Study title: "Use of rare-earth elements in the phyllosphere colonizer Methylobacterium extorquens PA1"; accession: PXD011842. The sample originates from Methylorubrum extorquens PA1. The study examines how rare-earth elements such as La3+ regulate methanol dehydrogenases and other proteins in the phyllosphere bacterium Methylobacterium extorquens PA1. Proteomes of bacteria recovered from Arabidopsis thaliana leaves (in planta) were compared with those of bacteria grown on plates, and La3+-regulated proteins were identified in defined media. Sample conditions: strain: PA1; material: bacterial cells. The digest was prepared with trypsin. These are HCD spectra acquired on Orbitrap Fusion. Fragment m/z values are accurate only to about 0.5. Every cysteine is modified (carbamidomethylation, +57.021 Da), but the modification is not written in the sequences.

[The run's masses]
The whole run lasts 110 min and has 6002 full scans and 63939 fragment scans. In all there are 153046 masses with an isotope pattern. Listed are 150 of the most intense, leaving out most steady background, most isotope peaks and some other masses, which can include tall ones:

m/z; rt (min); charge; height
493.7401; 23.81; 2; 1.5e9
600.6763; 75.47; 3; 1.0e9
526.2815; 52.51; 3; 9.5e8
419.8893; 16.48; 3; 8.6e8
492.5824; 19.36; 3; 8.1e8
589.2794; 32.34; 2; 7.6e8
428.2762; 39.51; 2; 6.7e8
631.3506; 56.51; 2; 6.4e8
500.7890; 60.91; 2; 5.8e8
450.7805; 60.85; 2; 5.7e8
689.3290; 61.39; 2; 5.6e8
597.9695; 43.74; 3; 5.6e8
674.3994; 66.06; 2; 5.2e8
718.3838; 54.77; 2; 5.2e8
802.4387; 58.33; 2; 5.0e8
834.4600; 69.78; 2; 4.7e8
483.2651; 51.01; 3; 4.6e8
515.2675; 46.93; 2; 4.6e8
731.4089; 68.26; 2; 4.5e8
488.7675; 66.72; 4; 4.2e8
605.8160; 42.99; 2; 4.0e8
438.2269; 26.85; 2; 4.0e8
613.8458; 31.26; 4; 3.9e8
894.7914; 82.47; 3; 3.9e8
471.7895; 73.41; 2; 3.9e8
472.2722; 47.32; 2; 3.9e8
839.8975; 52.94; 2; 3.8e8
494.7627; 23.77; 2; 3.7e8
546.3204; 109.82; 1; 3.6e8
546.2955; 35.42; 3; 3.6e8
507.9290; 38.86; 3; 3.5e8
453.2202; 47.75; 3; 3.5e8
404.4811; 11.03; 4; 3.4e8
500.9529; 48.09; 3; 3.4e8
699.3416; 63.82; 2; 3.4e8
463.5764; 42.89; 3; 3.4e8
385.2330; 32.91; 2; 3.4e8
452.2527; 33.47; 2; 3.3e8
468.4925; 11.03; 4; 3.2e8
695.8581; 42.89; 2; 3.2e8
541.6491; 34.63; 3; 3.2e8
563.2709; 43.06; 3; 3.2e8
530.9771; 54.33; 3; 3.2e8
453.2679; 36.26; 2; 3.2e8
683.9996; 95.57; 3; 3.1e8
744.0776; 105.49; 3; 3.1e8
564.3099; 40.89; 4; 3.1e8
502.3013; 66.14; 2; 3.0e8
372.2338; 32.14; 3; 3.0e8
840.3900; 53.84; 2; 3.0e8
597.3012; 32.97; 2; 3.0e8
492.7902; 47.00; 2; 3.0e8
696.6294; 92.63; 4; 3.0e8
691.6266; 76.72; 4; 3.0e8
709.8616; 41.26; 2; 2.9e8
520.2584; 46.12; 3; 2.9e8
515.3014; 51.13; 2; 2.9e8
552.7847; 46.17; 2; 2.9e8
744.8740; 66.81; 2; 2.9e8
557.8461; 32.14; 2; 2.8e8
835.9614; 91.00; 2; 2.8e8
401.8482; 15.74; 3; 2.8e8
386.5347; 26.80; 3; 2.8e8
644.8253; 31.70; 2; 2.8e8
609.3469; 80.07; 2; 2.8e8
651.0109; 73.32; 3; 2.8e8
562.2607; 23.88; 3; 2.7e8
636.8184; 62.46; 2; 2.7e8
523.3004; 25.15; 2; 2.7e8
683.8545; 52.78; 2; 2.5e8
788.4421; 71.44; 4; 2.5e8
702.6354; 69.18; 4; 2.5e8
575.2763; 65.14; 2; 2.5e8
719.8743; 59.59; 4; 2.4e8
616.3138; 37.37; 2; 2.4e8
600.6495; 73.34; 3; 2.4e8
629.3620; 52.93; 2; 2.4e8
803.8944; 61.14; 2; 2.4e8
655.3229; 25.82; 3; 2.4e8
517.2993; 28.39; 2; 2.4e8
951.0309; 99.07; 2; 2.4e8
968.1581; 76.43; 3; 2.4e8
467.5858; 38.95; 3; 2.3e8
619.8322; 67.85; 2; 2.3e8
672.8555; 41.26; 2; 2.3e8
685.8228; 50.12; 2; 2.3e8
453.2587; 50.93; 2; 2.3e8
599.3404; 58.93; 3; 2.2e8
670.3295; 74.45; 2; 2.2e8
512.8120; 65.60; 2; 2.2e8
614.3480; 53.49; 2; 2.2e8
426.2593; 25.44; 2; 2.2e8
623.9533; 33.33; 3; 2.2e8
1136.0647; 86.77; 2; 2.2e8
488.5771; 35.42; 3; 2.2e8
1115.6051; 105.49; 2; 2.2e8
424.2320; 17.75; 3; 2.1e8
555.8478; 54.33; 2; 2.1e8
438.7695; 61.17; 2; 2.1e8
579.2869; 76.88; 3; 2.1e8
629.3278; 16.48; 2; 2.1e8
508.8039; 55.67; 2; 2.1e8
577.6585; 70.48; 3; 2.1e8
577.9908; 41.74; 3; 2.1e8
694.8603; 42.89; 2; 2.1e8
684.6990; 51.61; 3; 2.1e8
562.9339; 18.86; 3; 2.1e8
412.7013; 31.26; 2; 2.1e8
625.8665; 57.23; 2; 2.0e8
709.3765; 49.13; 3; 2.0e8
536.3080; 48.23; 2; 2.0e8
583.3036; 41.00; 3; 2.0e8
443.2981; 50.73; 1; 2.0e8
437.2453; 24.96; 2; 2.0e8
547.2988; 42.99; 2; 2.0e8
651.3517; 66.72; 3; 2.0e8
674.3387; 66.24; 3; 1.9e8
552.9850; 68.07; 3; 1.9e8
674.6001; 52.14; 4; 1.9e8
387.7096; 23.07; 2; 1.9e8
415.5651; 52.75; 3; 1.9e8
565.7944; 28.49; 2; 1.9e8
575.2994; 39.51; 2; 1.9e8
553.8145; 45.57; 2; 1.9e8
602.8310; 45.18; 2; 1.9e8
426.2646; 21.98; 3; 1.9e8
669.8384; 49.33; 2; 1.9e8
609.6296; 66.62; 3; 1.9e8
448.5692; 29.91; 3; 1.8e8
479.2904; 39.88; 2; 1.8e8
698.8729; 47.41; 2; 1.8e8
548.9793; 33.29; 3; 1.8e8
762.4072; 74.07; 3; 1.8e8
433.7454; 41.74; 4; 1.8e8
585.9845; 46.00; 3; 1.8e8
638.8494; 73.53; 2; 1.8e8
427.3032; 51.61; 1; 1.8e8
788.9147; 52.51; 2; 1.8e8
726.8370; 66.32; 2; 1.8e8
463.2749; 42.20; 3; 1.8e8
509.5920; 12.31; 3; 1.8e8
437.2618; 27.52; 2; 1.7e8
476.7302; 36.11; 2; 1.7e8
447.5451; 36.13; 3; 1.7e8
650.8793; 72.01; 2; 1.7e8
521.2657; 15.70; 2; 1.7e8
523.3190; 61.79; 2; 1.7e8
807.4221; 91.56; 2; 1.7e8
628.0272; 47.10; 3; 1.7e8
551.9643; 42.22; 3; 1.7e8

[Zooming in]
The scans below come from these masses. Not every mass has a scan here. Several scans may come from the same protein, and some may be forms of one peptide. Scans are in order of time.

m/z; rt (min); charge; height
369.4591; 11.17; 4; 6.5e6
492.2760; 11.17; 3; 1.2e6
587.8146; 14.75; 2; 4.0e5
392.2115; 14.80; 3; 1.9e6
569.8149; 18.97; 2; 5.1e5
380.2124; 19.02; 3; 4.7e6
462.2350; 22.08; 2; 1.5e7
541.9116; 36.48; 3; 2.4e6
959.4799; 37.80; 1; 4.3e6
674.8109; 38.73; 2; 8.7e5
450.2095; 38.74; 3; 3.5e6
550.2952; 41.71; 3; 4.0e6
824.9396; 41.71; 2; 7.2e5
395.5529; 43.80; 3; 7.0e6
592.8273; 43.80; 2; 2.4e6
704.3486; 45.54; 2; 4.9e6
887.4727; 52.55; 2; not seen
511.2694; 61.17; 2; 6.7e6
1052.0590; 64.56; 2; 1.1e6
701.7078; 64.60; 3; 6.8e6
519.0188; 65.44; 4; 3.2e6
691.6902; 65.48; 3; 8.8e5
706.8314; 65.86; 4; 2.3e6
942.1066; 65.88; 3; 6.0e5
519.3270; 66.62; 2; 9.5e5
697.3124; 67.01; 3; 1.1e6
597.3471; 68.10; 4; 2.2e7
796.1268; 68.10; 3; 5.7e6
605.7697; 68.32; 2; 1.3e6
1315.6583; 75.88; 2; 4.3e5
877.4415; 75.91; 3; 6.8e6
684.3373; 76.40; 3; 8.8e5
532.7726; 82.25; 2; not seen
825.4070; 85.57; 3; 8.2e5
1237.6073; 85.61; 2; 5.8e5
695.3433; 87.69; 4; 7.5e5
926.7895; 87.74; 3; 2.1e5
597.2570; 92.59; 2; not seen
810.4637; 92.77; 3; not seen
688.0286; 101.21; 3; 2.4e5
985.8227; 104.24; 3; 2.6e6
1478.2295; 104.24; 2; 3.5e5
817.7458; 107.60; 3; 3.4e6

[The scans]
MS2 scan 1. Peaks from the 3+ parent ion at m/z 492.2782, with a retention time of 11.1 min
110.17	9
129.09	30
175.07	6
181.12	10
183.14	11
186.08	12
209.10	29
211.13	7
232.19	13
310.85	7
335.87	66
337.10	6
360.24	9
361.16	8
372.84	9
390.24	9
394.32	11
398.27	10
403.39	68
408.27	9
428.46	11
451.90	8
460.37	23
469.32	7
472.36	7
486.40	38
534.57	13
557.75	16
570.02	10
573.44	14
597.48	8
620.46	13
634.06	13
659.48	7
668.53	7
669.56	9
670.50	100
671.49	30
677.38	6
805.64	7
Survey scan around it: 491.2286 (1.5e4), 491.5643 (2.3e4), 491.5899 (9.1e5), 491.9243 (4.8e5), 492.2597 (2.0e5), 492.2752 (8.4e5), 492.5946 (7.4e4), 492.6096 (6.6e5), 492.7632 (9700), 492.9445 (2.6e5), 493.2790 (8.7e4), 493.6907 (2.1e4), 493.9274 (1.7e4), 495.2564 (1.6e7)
Peak annotations:
  175.07 y1 +R
  232.19 y2 +G
  460.37 y4 +VE
  573.44 y5 +L
  670.50 y6 +P
  335.87 y6++
  428.46 y8++ +GK
  534.57 y10++ +PD
  570.02 y11++ +A
  634.06 y12++ +K
  669.56 y13++ +A
  209.10 b2 +HA
  408.27 b4 +KA
  620.46 b6 +PD
  310.85 b6++
  677.38 b7 +G
  805.64 b8 +K
  403.39 b8++
  451.90 b9++ +P
  557.75 b11++ +LV
  390.24 b4-H2O
  659.48 b7-H2O
  394.32 b8-H2O++
  181.12 a2 or y3++
  110.17 imm. H
  671.49 y6 isotope
Proposed sequence: HAKAPDGKPLVEGR
Conf.: 99%

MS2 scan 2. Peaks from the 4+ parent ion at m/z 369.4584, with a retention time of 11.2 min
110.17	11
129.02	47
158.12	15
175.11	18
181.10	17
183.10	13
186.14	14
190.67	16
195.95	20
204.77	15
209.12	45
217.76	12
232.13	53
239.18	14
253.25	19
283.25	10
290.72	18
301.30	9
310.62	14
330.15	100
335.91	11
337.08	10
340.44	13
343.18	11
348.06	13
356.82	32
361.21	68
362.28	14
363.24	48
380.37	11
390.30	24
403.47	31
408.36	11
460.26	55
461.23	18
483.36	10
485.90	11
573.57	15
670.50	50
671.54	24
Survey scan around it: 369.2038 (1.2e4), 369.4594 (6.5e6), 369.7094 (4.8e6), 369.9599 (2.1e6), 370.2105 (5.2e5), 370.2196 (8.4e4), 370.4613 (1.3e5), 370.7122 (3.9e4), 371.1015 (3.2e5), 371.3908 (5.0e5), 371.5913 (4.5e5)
Same neutral mass as scan 1, in a different charge state and at about the same time. Recurring here: that scan's b4, b6++, b8++, y1, y2, y4, y6 and y6++.
Peak annotations:
  175.11 y1 +R
  232.13 y2 +G
  361.21 y3 +E
  460.26 y4 +V
  670.50 y6 +PL
  335.91 y6++
  485.90 y9++ +DGK
  356.82 y10+++ +P
  209.12 b2 +HA
  408.36 b4 +KA
  204.77 b4++
  253.25 b5++ +P
  310.62 b6++ +D
  403.47 b8++ +GK
  158.12 y1-NH3
  343.18 y3-H2O
  330.15 b7-H2O++
  181.10 a2 or y3++
  110.17 imm. H
  362.28 y3 isotope
  461.23 y4 isotope
  671.54 y6 isotope
Proposed sequence: HAKAPDGKPLVEGR
Conf.: 99%

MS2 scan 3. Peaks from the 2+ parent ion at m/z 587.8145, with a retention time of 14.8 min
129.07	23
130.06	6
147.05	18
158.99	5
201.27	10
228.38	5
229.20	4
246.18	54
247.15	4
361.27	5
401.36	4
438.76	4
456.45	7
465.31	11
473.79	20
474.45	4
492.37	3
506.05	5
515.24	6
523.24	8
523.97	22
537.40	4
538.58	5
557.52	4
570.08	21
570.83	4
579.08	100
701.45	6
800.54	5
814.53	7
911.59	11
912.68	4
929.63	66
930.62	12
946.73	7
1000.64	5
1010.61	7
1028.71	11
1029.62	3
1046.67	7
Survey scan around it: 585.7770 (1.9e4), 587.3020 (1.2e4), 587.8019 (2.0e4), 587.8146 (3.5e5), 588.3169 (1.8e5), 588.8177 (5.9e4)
Peak annotations:
  147.05 y1 +K
  246.18 y2 +V
  361.27 y3 +D
  946.73 y7
  473.79 y7++
  814.53 b6
  929.63 b7 +D
  1028.71 b8 +V
  129.07 y1-H2O
  228.38 y2-H2O
  911.59 b7-H2O
  1010.61 b8-H2O
  201.27 a2
  1000.64 a8
  579.08 prec-H2O++
  158.99 imm. W
  912.68 b7-H2O isotope
  930.62 b7 isotope
  1029.62 b8 isotope
Proposed sequence: EVWKRDDVK
Conf.: 99%

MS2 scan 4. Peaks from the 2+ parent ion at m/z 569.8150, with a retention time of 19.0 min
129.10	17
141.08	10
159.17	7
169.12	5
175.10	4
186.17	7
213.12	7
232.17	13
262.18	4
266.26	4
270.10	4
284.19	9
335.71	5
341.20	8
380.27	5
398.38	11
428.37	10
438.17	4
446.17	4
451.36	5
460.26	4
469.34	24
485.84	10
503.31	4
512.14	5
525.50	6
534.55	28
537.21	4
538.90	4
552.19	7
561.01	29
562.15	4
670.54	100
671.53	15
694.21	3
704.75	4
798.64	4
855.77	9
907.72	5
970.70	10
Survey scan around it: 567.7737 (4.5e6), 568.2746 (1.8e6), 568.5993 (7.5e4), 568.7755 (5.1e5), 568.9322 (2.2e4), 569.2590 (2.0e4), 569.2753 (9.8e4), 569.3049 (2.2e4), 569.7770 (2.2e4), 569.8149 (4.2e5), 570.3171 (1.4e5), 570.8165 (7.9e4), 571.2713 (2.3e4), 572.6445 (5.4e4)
Relative to scan 2, the neutral mass is about 336.19 Da lighter. Shared peaks include that scan's y1, y2, y4, y6, y6++ and y9++.
Peak annotations:
  175.10 y1 +R
  232.17 y2 +G
  460.26 y4 +VE
  670.54 y6 +PL
  335.71 y6++
  798.64 y7 +K
  855.77 y8 +G
  428.37 y8++
  970.70 y9 +D
  485.84 y9++
  534.55 y10++ +P
  169.12 b2 +AP
  284.19 b3 +D
  341.20 b4 +G
  469.34 b5 +K
  907.72 b9
  266.26 b3-H2O
  451.36 b5-H2O
  141.08 a2
  561.01 prec-H2O++
  671.53 y6 isotope
Proposed sequence: APDGKPLVEGR
Conf.: 99%

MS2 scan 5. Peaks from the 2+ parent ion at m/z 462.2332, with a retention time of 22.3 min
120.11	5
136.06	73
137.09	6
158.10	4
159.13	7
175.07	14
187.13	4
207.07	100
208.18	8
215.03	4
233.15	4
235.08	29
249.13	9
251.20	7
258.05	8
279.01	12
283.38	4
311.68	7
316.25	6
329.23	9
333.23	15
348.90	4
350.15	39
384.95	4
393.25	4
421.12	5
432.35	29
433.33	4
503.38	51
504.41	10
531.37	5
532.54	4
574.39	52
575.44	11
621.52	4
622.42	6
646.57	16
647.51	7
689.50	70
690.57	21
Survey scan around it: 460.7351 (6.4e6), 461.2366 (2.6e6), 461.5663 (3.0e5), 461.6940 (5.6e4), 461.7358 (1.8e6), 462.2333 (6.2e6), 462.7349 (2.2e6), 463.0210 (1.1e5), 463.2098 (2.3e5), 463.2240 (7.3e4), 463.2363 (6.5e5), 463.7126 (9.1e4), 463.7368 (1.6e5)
Peak annotations:
  175.07 y1 +R
  333.23 y3 +TG
  432.35 y4 +V
  503.38 y5 +A
  574.39 y6 +A
  689.50 y7 +D
  235.08 b2 +AY
  350.15 b3 +D
  421.12 b4 +A
  158.10 y1-NH3
  316.25 y3-NH3
  207.07 a2
  393.25 a4
  136.06 imm. Y
  433.33 y4 isotope
  504.41 y5 isotope
  575.44 y6 isotope
  690.57 y7 isotope
Proposed sequence: AYDAAVTGR
Conf.: 99%

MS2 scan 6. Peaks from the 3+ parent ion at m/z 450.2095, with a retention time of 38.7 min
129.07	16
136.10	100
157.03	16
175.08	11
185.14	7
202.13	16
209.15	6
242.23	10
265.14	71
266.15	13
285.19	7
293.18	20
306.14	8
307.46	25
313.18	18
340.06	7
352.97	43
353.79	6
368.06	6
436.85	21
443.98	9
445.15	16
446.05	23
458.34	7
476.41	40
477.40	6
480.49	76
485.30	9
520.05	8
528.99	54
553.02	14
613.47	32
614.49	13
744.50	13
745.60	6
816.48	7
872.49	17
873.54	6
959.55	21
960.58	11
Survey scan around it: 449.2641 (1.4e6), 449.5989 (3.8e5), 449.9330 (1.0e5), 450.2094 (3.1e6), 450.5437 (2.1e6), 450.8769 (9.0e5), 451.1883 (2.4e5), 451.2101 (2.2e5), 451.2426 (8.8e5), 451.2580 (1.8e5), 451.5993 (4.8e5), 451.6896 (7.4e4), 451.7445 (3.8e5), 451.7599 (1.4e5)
Peak annotations:
  175.08 y1 +R
  306.14 y2 +M
  476.41 y4 +GL
  613.47 y5 +H
  307.46 y5++
  744.50 y6 +M
  872.49 y8 +GA
  436.85 y8++
  959.55 y9 +S
  480.49 y9++
  528.99 y10++ +P
  352.97 y10+++
  293.18 b2 +YE
  458.34 y4-H2O
  520.05 y10-H2O++
  265.14 a2
  136.10 imm. Y
  614.49 y5 isotope
  745.60 y6 isotope
  960.58 y9 isotope
Proposed sequence: YEPSGAMHGLMR
Conf.: 99%

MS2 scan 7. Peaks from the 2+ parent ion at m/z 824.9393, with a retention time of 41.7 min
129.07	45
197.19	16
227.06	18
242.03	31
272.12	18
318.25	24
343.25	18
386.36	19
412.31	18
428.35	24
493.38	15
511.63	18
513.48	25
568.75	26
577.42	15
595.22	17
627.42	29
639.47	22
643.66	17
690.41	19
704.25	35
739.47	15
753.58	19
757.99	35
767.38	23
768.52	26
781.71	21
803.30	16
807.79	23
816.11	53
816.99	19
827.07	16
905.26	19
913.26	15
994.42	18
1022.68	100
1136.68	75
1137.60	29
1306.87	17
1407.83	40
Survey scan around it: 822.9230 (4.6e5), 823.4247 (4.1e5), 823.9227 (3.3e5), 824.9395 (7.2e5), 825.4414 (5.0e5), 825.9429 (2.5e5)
Peak annotations:
  739.47 y7
  1022.68 y10 +PGE
  1136.68 y11 +N
  568.75 y11++
  1306.87 y13 +AV
  1407.83 y14 +T
  768.52 y15++ +K
  242.03 b2 +IK
  343.25 b3 +T
  513.48 b5 +AV
  627.42 b6 +N
  781.71 b8 +PG
  129.07 y1-H2O
  386.36 a4
  753.58 a8
  816.11 prec-H2O++
  1137.60 y11 isotope
Proposed sequence: IKTAVNPGEGAFYGPK
Conf.: 90%

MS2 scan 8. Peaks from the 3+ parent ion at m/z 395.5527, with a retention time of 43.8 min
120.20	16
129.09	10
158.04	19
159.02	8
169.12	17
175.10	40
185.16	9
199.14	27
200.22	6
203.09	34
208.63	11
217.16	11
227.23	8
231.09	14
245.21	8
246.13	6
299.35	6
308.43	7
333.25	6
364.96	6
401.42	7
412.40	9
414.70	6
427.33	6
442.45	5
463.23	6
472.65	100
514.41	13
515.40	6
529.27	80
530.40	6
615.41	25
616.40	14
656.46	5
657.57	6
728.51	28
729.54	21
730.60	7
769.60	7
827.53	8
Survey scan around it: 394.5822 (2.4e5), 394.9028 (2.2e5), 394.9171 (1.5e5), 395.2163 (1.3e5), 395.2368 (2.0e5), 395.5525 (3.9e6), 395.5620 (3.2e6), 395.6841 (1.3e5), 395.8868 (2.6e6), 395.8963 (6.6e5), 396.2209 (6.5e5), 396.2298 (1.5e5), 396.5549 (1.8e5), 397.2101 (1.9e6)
Peak annotations:
  175.10 y1 +R
  427.33 y3 +HD
  514.41 y4 +S
  615.41 y5 +T
  308.43 y5++
  728.51 y6 +L
  364.96 y6++
  827.53 y7 +V
  227.23 b2 +IL
  299.35 y5-H2O++
  515.40 y4 isotope
Proposed sequence: ILMVLTSHDR
Conf.: 99%

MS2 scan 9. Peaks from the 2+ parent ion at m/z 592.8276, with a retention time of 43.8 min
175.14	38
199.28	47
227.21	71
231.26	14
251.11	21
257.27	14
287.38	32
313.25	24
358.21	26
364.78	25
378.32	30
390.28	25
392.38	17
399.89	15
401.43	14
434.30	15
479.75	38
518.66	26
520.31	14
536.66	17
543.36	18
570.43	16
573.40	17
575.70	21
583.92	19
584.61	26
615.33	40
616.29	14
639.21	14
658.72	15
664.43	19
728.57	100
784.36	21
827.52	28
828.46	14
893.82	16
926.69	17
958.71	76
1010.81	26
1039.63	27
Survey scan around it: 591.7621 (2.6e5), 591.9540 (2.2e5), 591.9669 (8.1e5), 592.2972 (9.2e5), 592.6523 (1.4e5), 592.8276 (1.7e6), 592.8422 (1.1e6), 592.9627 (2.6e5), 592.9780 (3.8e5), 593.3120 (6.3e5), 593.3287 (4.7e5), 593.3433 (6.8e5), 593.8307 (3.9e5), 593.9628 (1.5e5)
The same neutral mass as scan 8, at another charge and at about the same time. Recurring here: scan 8's b2, y1, y5, y6, y6++ and y7.
Peak annotations:
  175.14 y1 +R
  615.33 y5
  728.57 y6 +L
  364.78 y6++
  827.52 y7 +V
  958.71 y8 +M
  479.75 y8++
  536.66 y9++ +L
  227.21 b2 +IL
  358.21 b3 +M
  570.43 b5 +VL
  1010.81 b9
  199.28 a2
  583.92 prec-H2O++
  616.29 y5 isotope
  828.46 y7 isotope
Proposed sequence: ILMVLTSHDR
Conf.: 99%

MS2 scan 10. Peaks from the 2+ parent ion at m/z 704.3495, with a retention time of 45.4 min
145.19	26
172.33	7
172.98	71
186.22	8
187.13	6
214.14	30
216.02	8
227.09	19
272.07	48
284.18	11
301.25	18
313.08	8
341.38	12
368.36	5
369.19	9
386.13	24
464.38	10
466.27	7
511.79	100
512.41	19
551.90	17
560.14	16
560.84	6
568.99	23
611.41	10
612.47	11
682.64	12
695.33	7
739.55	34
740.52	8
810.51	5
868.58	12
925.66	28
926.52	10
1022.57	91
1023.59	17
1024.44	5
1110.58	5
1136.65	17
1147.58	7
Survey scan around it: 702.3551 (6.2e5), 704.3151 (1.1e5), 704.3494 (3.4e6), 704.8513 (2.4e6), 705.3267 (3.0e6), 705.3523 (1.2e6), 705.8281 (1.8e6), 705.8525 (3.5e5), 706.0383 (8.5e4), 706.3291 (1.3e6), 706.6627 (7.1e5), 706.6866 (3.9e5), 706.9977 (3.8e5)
Relative to scan 7, this peptide measures about 241.18 Da lighter. Recurring here: scan 7's y7, y10, y11 and y11++. Moved by the same mass: scan 7's b5 to 272.07 (b3 here), b6 to 386.13 (b4 here).
Peak annotations:
  301.25 y3 +GPK
  464.38 y4 +Y
  611.41 y5 +F
  682.64 y6 +A
  739.55 y7 +G
  868.58 y8 +E
  925.66 y9 +G
  1022.57 y10 +P
  511.79 y10++
  1136.65 y11 +N
  568.99 y11++
  172.98 b2 +TA
  272.07 b3 +V
  386.13 b4 +N
  227.09 y2-NH3
  284.18 y3-NH3
  560.14 y11-H2O++
  368.36 b4-H2O
  369.19 b4-NH3
  466.27 b5-NH3
  1147.58 b12-NH3
  145.19 a2
  512.41 a6
  695.33 prec-H2O++
  740.52 y7 isotope
  1023.59 y10 isotope
Proposed sequence: TAVNPGEGAFYGPK
Conf.: 99%

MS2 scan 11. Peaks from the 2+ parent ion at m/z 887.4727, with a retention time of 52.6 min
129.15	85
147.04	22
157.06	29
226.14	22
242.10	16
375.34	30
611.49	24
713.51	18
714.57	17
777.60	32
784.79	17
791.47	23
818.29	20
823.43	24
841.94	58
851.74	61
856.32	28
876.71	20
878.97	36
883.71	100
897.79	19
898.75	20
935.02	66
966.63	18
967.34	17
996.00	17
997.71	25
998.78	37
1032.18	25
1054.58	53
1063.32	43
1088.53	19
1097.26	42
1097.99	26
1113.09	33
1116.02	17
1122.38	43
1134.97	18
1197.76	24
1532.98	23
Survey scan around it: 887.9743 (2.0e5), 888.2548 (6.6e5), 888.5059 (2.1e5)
Peak annotations:
  147.04 y1 +K
  375.34 y3 +LD
  713.51 y6 +PQI
  898.75 y8 +NA
  997.71 y9 +V
  1197.76 y11 +AE
  1532.98 y14 +GDY
  242.10 b2 +LK
  777.60 b7
  876.71 b8 +V
  129.15 y1-H2O
Proposed sequence: LKGDYAEVNAPQILDK
Conf.: 99%

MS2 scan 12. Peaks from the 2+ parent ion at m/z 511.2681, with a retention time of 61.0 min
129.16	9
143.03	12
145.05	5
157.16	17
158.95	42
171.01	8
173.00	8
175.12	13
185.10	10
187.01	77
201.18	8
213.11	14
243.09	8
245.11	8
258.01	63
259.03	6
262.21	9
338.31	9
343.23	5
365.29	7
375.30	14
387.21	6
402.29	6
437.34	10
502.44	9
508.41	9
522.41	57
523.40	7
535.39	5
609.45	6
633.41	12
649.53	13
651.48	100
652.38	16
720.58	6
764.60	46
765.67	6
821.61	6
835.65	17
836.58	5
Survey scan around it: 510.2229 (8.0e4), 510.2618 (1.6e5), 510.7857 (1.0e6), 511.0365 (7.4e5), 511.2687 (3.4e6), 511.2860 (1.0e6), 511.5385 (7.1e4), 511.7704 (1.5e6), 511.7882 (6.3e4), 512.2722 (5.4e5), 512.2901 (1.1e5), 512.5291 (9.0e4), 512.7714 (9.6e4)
Peak annotations:
  175.12 y1 +R
  262.21 y2 +S
  375.30 y3 +I
  522.41 y4 +F
  651.48 y5 +E
  764.60 y6 +I
  835.65 y7 +A
  187.01 b2 +DA
  258.01 b3 +A
  157.16 y1-H2O
  245.11 y2-NH3
  633.41 y5-H2O
  158.95 a2
  343.23 a4
  502.44 prec-H2O++
  523.40 y4 isotope
  652.38 y5 isotope
  765.67 y6 isotope
  836.58 y7 isotope
Proposed sequence: DAAIEFISR
Conf.: 99%

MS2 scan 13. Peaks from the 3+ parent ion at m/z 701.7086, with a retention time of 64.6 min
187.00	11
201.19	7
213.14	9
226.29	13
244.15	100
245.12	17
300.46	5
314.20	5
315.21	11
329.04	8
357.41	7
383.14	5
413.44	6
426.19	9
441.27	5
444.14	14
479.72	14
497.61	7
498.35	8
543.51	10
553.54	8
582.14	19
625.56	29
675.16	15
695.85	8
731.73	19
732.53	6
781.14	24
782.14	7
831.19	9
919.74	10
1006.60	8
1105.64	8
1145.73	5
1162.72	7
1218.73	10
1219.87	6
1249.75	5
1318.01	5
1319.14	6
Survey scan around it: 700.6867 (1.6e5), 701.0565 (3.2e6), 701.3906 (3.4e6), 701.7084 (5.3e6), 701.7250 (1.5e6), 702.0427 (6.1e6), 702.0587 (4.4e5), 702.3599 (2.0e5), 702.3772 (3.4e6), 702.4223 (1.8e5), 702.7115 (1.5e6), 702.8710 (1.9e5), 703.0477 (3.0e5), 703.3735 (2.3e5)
Peak annotations:
  1162.72 y11
  582.14 y11++
  1249.75 y12 +S
  625.56 y12++
  675.16 y13++ +V
  731.73 y14++ +L
  781.14 y15++ +V
  187.00 b2 +DA
  315.21 b4 +GA
  444.14 b5 +E
  1145.73 y11-NH3
  426.19 b5-H2O
  226.29 y2-H2O or b3-H2O
  244.15 y2 or b3
  695.85 prec-H2O+++
Proposed sequence: DAGAEVVLVSPEGGRPPLDPK
Conf.: 90%

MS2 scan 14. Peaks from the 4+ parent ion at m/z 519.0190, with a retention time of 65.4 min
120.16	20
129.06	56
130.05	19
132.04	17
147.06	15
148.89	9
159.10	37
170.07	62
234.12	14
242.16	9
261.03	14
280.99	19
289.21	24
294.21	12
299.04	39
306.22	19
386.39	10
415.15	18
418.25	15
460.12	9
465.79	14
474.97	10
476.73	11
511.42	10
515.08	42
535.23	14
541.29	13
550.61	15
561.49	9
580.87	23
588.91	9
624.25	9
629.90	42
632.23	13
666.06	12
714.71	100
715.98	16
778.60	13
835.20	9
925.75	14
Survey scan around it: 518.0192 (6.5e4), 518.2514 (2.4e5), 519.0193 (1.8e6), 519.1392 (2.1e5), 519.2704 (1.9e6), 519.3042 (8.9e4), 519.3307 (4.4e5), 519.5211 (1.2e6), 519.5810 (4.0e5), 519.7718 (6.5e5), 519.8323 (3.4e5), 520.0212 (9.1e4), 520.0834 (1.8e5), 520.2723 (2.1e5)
Peak annotations:
  147.06 y1 +K
  294.21 y2 +F
  535.23 y4 +QI
  386.39 y6++ +HV
  666.06 y11++
  714.71 y12++ +P
  476.73 y12+++
  778.60 y13++ +K
  835.20 y14++ +L
  580.87 y15+++ +A
  629.90 y16+++ +F
  129.06 y1-H2O
  306.22 a2
  120.16 imm. F
  159.10 imm. W
Proposed sequence: WFALKPMNCPGHVQIFK
Conf.: 99%

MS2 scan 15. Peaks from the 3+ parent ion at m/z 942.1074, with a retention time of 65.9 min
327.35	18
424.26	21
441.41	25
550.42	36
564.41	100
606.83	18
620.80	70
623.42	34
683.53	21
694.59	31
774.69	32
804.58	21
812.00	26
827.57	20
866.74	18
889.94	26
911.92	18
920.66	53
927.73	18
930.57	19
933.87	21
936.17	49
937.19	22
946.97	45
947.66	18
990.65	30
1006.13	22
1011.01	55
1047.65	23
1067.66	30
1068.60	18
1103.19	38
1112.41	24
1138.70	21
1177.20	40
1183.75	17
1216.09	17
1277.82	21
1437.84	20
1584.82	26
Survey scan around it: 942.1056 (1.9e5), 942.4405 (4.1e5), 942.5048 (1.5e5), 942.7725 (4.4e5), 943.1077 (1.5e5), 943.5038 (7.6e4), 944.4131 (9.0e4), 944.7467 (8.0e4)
Peak annotations:
  1047.65 y9
  1277.82 y11 +TE
  1437.84 y12 +C
  1584.82 y13 +F
  990.65 b9
  564.41 b10++ +H
  620.80 b11++ +I
  694.59 b12++ +F
  774.69 b13++ +C
  550.42 b14+++ +T
  946.97 b16++ +ED
  1067.66 b18++ +QL
  1103.19 b19++ +A
  1138.70 b20++ +A
  804.58 y7 or b7
  1011.01 y17++ or b17++
  936.17 prec-H2O+++
Proposed sequence: VRGFTQDDAHIFCTEDQLAAECLK
Conf.: 99%

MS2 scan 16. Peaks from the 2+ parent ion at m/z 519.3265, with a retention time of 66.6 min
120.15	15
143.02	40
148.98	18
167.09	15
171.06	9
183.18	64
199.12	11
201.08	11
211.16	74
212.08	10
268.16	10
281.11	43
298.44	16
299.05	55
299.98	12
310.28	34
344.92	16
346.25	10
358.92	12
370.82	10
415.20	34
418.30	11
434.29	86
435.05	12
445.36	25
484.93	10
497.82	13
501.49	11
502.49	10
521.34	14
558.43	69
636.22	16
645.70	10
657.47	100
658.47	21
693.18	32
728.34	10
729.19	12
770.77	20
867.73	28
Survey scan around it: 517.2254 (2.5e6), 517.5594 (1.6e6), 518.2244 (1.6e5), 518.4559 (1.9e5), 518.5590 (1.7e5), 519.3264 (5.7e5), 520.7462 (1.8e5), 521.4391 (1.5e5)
Peak annotations:
  346.25 y3 +NGR
  445.36 y4 +V
  558.43 y5 +L
  657.47 y6 +V
  867.73 y8 +PL
  434.29 y8++
  171.06 b2 +GI
  268.16 b3 +P
  658.47 y6 isotope
Proposed sequence: GIPLVLVNGR
Conf.: 99%

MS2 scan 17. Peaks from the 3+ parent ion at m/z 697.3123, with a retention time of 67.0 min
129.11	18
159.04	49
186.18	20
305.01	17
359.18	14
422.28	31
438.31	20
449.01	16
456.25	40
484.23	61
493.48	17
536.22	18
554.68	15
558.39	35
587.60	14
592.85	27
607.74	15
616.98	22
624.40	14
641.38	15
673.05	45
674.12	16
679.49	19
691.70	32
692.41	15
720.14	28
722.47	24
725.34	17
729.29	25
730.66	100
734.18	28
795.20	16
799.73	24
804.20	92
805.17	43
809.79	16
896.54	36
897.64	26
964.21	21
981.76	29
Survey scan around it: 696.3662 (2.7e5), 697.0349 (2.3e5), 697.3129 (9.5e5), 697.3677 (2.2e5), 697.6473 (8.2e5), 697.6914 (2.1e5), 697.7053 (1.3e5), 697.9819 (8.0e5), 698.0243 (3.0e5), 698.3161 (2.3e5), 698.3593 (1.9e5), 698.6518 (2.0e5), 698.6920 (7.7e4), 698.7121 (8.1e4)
Peak annotations:
  305.01 y3 +TGK
  493.48 y5 +TS
  624.40 y6 +M
  673.05 y12++
  730.66 y13++ +D
  804.20 y14++ +F
  641.38 y16+++ +EW
  484.23 b4
  616.98 b10++
  734.18 b12++ +PH
  799.73 b13++ +M
  129.11 y1-H2O
  186.18 y2-H2O
  729.29 b6-NH3
  536.22 y10++ or y14+++
  691.70 prec-H2O+++
  159.04 imm. W
Proposed sequence: [Gln->pyro-Glu]-QGEWFDLCRGPHMTSTGK
Conf.: 99%

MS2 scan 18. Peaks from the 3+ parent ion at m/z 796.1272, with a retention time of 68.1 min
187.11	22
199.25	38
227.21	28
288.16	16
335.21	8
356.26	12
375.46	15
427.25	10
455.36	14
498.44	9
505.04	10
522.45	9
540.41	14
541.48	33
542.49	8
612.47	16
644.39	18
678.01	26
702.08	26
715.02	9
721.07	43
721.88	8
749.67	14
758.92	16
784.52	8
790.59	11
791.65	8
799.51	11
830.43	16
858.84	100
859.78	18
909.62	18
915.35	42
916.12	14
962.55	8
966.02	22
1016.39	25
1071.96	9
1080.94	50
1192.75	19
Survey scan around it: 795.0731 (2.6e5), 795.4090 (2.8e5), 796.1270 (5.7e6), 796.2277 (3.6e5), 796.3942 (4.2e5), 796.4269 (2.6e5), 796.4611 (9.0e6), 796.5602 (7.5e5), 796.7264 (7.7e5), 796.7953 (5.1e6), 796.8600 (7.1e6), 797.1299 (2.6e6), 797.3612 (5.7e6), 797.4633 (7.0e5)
Peak annotations:
  288.16 y2 +LR
  612.47 y6
  749.67 y7 +H
  375.46 y7++
  909.62 y8 +C
  455.36 y8++
  505.04 y9++ +V
  1192.75 y11 +AL
  702.08 y13++ +PL
  830.43 y16++ +AGK
  858.84 y17++ +G
  915.35 y18++ +L
  966.02 y19++ +T
  1016.39 y20++ +T
  678.01 y20+++
  1080.94 y21++ +E
  721.07 y21+++
  227.21 b2 +LI
  356.26 b3 +E
  799.51 b8
  427.25 y4-NH3
  540.41 b5-H2O
  199.25 a2
  541.48 y5 or b11++
  790.59 prec-H2O+++
Proposed sequence: LIETTLGAGKPLALVCHAPGVLR
Conf.: 99%

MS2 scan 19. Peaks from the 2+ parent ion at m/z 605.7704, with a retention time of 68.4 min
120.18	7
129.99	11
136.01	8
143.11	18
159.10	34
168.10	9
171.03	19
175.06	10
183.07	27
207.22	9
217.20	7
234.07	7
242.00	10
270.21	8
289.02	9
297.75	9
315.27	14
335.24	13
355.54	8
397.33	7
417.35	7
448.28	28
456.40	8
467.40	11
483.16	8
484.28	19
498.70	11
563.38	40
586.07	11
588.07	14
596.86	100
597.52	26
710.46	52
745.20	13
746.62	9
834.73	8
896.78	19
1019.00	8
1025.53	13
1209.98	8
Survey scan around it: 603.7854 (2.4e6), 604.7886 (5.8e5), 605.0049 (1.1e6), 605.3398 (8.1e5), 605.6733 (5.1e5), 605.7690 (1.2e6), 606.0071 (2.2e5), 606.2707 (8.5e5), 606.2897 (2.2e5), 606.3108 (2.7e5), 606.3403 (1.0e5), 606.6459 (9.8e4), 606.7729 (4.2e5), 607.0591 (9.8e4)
Peak annotations:
  335.24 y2 +CR
  448.28 y3 +L
  563.38 y4 +D
  710.46 y5 +F
  1025.53 y7 +EW
  315.27 b3 +QGE
  168.10 b2-H2O
  483.16 b4-H2O
  484.28 b4-NH3
  596.86 prec-H2O++
  120.18 imm. F
  159.10 imm. W
Proposed sequence: QGEWFDLCR
Conf.: 99%

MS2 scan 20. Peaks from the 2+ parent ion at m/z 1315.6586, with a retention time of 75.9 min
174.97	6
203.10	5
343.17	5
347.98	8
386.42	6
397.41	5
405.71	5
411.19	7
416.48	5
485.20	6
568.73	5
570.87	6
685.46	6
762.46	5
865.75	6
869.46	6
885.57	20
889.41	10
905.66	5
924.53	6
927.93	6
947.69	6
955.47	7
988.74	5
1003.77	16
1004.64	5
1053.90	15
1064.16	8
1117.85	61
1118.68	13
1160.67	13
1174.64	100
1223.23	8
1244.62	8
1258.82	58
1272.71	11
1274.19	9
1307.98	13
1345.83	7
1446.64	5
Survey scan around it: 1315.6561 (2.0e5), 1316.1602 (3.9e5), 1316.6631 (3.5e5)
Peak annotations:
  762.46 y7
  947.69 y9 +GQ
  1345.83 y13
  343.17 b3 +RAD
  485.20 b5 +AA
  685.46 b7 +AE
  885.57 b9 +SL
  1003.77 b20++
  1117.85 b22++ +VE
  386.42 a4
Proposed sequence: RADAAAESLPSTDAVLDGQHVELPAP
Conf.: 90%

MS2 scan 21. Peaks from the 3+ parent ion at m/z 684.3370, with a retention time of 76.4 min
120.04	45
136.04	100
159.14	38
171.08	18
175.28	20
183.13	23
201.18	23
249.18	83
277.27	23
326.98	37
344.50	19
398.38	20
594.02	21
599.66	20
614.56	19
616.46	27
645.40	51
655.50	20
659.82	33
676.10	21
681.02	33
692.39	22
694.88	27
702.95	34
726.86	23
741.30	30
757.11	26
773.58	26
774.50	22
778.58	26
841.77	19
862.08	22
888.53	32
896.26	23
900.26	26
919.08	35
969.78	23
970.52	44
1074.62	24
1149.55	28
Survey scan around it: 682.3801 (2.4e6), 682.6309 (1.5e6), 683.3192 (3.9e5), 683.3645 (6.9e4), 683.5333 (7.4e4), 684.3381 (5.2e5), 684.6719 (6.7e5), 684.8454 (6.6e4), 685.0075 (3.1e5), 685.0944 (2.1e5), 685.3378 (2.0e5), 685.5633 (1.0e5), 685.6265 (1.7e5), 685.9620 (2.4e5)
Peak annotations:
  175.28 y1 +R
  773.58 y13++
  969.78 y17++
  277.27 b2 +IY
  692.39 b6
  249.18 a2
  136.04 imm. Y
  159.14 imm. W
Proposed sequence: IYGTAWASQADLDAYLHR
Conf.: 90%

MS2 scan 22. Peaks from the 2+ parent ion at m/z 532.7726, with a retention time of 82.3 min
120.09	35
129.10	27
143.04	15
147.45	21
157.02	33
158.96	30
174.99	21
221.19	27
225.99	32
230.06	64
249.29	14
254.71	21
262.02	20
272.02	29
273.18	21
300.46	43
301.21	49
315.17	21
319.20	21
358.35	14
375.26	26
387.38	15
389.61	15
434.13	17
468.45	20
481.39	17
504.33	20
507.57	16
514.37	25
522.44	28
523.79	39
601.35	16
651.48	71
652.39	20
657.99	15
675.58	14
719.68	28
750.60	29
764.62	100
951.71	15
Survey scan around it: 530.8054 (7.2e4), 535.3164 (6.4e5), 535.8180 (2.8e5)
Compared with scan 12, this peptide measures about 43.01 Da heavier. Recurring here: that scan's y1, y3, y4, y5 and y6. Moved by the same mass: that scan's b2 to 230.06, b3 to 301.21.
Peak annotations:
  174.99 y1 +R
  375.26 y3 +IS
  522.44 y4 +F
  651.48 y5 +E
  764.62 y6 +I
  158.96 b1 +[Carbamyl]-D
  230.06 b2 +A
  301.21 b3 +A
  157.02 y1-H2O
  504.33 y4-H2O
  262.02 y2 or y4++
  523.79 prec-H2O++
  120.09 imm. F
  652.39 y5 isotope
Proposed sequence: [Carbamyl]-DAAIEFISR
Conf.: 90%

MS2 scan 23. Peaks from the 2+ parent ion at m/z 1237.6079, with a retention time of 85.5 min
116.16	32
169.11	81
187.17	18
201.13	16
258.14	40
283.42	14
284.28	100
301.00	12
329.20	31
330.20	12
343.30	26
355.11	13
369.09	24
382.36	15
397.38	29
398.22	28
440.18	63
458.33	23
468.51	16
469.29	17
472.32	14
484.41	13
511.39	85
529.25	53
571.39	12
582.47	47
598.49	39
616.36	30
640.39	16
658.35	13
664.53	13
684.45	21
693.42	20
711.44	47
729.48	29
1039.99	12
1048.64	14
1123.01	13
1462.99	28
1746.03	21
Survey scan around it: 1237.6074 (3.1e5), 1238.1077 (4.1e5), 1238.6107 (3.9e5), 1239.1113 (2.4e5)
Against scan 20, the neutral mass is about 156.10 Da lighter. Moved by the same mass: scan 20's b5 to 329.20 (b4 here), b7 to 529.25 (b6 here), b9 to 729.48 (b8 here).
Peak annotations:
  116.16 y1 +P
  284.28 y3 +PA
  397.38 y4 +L
  1746.03 y17
  258.14 b3 +ADA
  329.20 b4 +A
  529.25 b6 +AE
  616.36 b7 +S
  729.48 b8 +L
  664.53 y13-H2O++
  382.36 b5-H2O
  511.39 b6-H2O
  711.44 b8-H2O
  169.11 b2-H2O or y2-H2O
  187.17 b2 or y2
Proposed sequence: ADAAAESLPSTDAVLDGQHVELPAP
Conf.: 90%

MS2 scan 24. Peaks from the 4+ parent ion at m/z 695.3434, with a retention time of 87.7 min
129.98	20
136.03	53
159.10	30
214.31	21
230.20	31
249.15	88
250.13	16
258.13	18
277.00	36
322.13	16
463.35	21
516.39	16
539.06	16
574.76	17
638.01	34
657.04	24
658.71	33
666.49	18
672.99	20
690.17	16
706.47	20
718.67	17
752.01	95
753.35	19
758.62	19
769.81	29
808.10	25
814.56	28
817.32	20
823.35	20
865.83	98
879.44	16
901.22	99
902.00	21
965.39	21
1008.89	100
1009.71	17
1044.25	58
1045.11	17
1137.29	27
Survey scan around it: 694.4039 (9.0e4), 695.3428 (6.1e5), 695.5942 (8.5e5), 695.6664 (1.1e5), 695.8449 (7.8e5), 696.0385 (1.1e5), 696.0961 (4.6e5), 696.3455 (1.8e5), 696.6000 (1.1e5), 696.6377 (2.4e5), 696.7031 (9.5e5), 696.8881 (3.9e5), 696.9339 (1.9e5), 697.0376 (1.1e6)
Peak annotations:
  658.71 y10++
  808.10 y13++ +LDA
  539.06 y13+++
  865.83 y14++ +D
  901.22 y15++ +A
  965.39 y16++ +Q
  1008.89 y17++ +S
  1044.25 y18++ +A
  1137.29 y19++ +W
  758.62 y19+++
  277.00 b2 +IY
  249.15 a2
  136.03 imm. Y
  159.10 imm. W
Proposed sequence: IYGTAWASQADLDAYLHRLEEAER
Conf.: 99%

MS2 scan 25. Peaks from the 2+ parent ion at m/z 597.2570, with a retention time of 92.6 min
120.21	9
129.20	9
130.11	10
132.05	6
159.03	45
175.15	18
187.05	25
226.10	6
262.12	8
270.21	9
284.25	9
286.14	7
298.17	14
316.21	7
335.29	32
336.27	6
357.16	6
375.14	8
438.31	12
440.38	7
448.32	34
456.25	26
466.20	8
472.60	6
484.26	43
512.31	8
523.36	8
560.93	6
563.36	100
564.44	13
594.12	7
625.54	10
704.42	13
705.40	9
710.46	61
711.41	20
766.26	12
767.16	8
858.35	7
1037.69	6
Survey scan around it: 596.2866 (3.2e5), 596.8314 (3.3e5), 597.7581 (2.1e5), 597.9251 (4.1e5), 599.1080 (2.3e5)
Relative to scan 19, the neutral mass is about 17.03 Da lighter. Shared peaks include scan 19's y2, y3, y4 and y5. Shifted by that mass: that scan's b3 to 298.17.
Peak annotations:
  175.15 y1 +R
  335.29 y2 +C
  448.32 y3 +L
  563.36 y4 +D
  710.46 y5 +F
  298.17 b3 +[Gln->pyro-Glu]-QGE
  484.26 b4 +W
  466.20 b4-H2O
  270.21 a3
  456.25 a4
  120.21 imm. F
  159.03 imm. W
  564.44 y4 isotope
  711.41 y5 isotope
Proposed sequence: [Gln->pyro-Glu]-QGEWFDLCR
Conf.: 99%

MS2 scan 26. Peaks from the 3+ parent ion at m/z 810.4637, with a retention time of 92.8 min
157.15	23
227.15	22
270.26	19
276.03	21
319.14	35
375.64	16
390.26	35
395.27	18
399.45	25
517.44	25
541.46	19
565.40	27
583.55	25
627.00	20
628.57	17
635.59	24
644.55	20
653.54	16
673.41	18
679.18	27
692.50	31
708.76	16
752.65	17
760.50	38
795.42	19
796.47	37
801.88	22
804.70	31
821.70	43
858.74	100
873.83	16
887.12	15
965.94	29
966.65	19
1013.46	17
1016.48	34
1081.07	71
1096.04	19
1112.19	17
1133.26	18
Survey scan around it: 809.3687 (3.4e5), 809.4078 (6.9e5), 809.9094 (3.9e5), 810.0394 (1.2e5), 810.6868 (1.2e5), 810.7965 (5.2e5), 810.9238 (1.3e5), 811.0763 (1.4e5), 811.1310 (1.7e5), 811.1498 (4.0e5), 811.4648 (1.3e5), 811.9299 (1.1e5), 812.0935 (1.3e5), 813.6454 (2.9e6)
Peak annotations:
  541.46 y5
  375.64 y7++ +HA
  653.54 y12++
  858.74 y17++
  965.94 y19++ +TL
  1016.48 y20++ +T
  1081.07 y21++ +E
  157.15 b1 +[Carbamyl]-L
  270.26 b2 +I
  399.45 b3 +E
  804.70 prec-H2O+++
Proposed sequence: [Carbamyl]-LIETTLGAGKPLALVCHAPGVLR
Conf.: 40%

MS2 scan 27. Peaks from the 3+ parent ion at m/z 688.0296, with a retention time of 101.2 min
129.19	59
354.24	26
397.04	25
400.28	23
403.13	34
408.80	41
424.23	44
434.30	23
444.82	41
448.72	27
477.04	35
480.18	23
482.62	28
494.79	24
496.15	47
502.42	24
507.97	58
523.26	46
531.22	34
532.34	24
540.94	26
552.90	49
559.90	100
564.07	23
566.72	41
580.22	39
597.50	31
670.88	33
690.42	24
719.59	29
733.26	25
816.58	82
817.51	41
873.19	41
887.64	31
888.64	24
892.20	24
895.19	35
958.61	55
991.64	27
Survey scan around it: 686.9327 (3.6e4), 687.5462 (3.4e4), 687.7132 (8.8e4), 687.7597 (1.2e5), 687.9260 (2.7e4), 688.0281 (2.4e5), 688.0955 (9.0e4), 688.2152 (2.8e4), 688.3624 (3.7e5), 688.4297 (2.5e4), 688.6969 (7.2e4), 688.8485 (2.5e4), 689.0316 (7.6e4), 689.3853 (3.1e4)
Peak annotations:
  719.59 y5
  816.58 y6 +P
  408.80 y6++
  887.64 y7 +A
  480.18 y8++ +A
  434.30 b4
  991.64 b8
  552.90 b9++ +L
  129.19 y1-H2O
  958.61 y8 or b16++
  817.51 y6 isotope
Proposed sequence: KTGFWLEELAAPYYVFK
Conf.: 99%

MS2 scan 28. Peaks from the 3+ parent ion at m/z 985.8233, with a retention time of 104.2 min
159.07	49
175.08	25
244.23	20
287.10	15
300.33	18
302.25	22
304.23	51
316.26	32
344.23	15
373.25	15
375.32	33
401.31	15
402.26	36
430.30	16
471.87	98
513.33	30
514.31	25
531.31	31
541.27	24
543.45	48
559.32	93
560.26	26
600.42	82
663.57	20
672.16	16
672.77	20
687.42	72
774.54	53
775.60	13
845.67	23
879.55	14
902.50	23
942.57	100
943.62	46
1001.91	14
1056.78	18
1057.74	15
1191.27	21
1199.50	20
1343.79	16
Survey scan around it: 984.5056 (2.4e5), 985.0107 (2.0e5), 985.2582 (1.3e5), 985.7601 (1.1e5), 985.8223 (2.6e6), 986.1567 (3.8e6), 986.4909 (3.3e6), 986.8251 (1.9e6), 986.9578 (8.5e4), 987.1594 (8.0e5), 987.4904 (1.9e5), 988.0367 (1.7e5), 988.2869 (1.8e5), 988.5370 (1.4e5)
Peak annotations:
  175.08 y1 +R
  304.23 y2 +E
  375.32 y3 +A
  543.45 y5 +PA
  600.42 y6 +G
  687.42 y7 +S
  344.23 y7++
  774.54 y8 +S
  845.67 y9 +A
  942.57 y10 +P
  471.87 y10++
  672.16 y14++
  1199.50 y24++
  244.23 b3 +GAD
  430.30 b4 +W
  559.32 b5 +E
  902.50 b8 +PFV
  541.27 b5-H2O
  531.31 a5
  402.26 a4 or b7++
  159.07 imm. W
  560.26 b5 isotope
  775.60 y8 isotope
  943.62 y10 isotope
Proposed sequence: GADWEPFVVTDGLLITGQNPASSGPAAER
Conf.: 99%

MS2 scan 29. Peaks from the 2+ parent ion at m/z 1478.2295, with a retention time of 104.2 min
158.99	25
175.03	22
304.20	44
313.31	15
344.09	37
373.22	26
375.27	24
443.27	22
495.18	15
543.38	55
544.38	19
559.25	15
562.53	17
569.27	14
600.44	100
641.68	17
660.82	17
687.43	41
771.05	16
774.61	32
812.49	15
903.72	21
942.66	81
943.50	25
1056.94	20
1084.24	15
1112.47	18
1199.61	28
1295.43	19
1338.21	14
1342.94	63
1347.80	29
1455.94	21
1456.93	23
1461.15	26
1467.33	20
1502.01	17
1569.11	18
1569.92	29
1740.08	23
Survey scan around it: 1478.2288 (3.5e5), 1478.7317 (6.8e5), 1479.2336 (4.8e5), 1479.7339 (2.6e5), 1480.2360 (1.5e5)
Same neutral mass as scan 28, at another charge and at about the same time. The peaks in common include scan 28's y1, y2, y3, y5, y6, y7, y8 and y10.
Peak annotations:
  175.03 y1 +R
  304.20 y2 +E
  375.27 y3 +A
  543.38 y5 +PA
  600.44 y6 +G
  687.43 y7 +S
  774.61 y8 +S
  942.66 y10 +PA
  1342.94 y14
  1455.94 y15 +I
  1569.11 y16 +L
  559.25 b5
  1347.80 y26-H2O++
  1199.61 b11-H2O
  158.99 imm. W
  544.38 y5 isotope
  943.50 y10 isotope
  1456.93 y15 isotope
Proposed sequence: GADWEPFVVTDGLLITGQNPASSGPAAER
Conf.: 90%

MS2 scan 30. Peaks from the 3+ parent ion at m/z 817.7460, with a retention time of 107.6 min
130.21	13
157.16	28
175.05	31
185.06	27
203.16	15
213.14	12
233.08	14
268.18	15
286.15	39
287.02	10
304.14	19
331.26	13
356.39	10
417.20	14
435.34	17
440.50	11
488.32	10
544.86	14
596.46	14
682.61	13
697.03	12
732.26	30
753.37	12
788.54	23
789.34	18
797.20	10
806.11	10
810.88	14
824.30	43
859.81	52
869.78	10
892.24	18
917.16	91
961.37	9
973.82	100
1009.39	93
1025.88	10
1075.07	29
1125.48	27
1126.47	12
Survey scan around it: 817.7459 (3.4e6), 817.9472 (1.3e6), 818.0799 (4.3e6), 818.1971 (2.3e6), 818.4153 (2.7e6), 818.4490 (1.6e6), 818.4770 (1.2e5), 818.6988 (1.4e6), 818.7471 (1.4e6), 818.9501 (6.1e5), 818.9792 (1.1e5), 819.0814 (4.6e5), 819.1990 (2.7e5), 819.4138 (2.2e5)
Peak annotations:
  175.05 y1 +R
  331.26 y2 +R
  732.26 y13++
  788.54 y14++ +L
  824.30 y15++ +A
  859.81 y16++ +A
  917.16 y17++ +D
  973.82 y18++ +L
  1009.39 y19++ +A
  1125.48 y21++ +TM
  203.16 b2 +TT
  304.14 b3 +T
  435.34 b4 +M
  157.16 y1-H2O
  185.06 b2-H2O
  286.15 b3-H2O
  417.20 b4-H2O
  488.32 b5-H2O or y13+++
Proposed sequence: TTTMALDAALAAFIEEATSPDRR
Conf.: 99%

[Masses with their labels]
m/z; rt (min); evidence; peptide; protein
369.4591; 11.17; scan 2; HAKAPDGKPLVEGR; ThiJ/PfpI domain protein (B7KSD5)
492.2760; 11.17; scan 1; HAKAPDGKPLVEGR; ThiJ/PfpI domain protein (B7KSD5)
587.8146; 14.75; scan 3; EVWKRDDVK; thrS
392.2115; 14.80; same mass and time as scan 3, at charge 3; EVWKRDDVK; thrS
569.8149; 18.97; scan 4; APDGKPLVEGR; ThiJ/PfpI domain protein (B7KSD5)
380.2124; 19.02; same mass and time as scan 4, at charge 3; APDGKPLVEGR; ThiJ/PfpI domain protein (B7KSD5)
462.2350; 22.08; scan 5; AYDAAVTGR; thrS
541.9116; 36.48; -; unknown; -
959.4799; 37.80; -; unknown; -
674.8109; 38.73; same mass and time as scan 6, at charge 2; YEPSGAMHGLMR; thrS
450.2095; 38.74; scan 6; YEPSGAMHGLMR; thrS
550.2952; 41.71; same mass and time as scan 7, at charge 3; IKTAVNPGEGAFYGPK; thrS
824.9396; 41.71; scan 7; IKTAVNPGEGAFYGPK; thrS
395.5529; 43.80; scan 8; ILMVLTSHDR; ThiJ/PfpI domain protein (B7KSD5)
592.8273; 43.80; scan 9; ILMVLTSHDR; ThiJ/PfpI domain protein (B7KSD5)
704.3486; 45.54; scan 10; TAVNPGEGAFYGPK; thrS
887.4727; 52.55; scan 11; LKGDYAEVNAPQILDK; thrS
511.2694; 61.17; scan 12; DAAIEFISR; thrS
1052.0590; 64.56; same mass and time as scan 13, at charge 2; DAGAEVVLVSPEGGRPPLDPK; ThiJ/PfpI domain protein (B7KSD5)
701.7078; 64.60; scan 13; DAGAEVVLVSPEGGRPPLDPK; ThiJ/PfpI domain protein (B7KSD5)
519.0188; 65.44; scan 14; WFALKPMNCPGHVQIFK; thrS
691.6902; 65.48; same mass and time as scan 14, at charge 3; WFALKPMNCPGHVQIFK; thrS
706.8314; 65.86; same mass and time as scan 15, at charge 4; VRGFTQDDAHIFCTEDQLAAECLK; thrS
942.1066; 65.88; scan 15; VRGFTQDDAHIFCTEDQLAAECLK; thrS
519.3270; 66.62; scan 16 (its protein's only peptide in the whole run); GIPLVLVNGR; 3-deoxy-D-manno-octulosonic acid transferase (A0AAX3W9H7) (rests on one peptide)
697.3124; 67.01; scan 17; [Gln->pyro-Glu]-QGEWFDLCRGPHMTSTGK; thrS
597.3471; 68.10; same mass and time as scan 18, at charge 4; LIETTLGAGKPLALVCHAPGVLR; ThiJ/PfpI domain protein (B7KSD5)
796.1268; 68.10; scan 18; LIETTLGAGKPLALVCHAPGVLR; ThiJ/PfpI domain protein (B7KSD5)
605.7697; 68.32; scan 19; QGEWFDLCR; thrS
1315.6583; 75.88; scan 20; RADAAAESLPSTDAVLDGQHVELPAP; thrS
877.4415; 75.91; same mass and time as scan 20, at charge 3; RADAAAESLPSTDAVLDGQHVELPAP; thrS
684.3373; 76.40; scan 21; IYGTAWASQADLDAYLHR; thrS
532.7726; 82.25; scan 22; [Carbamyl]-DAAIEFISR; thrS
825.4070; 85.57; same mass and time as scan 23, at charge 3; ADAAAESLPSTDAVLDGQHVELPAP; thrS
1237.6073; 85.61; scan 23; ADAAAESLPSTDAVLDGQHVELPAP; thrS
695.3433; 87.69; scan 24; IYGTAWASQADLDAYLHRLEEAER; thrS
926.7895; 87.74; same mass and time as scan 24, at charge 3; IYGTAWASQADLDAYLHRLEEAER; thrS
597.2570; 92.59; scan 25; [Gln->pyro-Glu]-QGEWFDLCR; thrS
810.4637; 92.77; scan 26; [Carbamyl]-LIETTLGAGKPLALVCHAPGVLR (only a guess); ThiJ/PfpI domain protein (B7KSD5), if the peptide is right
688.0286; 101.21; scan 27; KTGFWLEELAAPYYVFK; ThiJ/PfpI domain protein (B7KSD5)
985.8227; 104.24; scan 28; GADWEPFVVTDGLLITGQNPASSGPAAER; ThiJ/PfpI domain protein (B7KSD5)
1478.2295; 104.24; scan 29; GADWEPFVVTDGLLITGQNPASSGPAAER; ThiJ/PfpI domain protein (B7KSD5)
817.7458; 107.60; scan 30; TTTMALDAALAAFIEEATSPDRR; thrS

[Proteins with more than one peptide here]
- Scans 1, 2, 4, 8, 9, 13, 18, 27, 28 and 29: 7 peptides of ThiJ/PfpI domain protein (Mchl_4837, B7KSD5, Methylorubrum extorquens). These scans cover residues 3-12, 19-56, 118-154 and 191-219 of its 227 residues. Scan 26 may belong here too.
- Scans 3, 5, 6, 7, 10, 11, 12, 14, 15, 17, 19, 20, 21, 22, 23, 24, 25 and 30: 16 peptides of Threonine--tRNA ligase (thrS, A0A2N9AS65, Methylorubrum extorquens). These scans cover residues 13-21, 54-62, 137-145, 174-191, 218-241, 285-300, 331-347, 369-404, 461-476 and 627-675 of its 675 residues.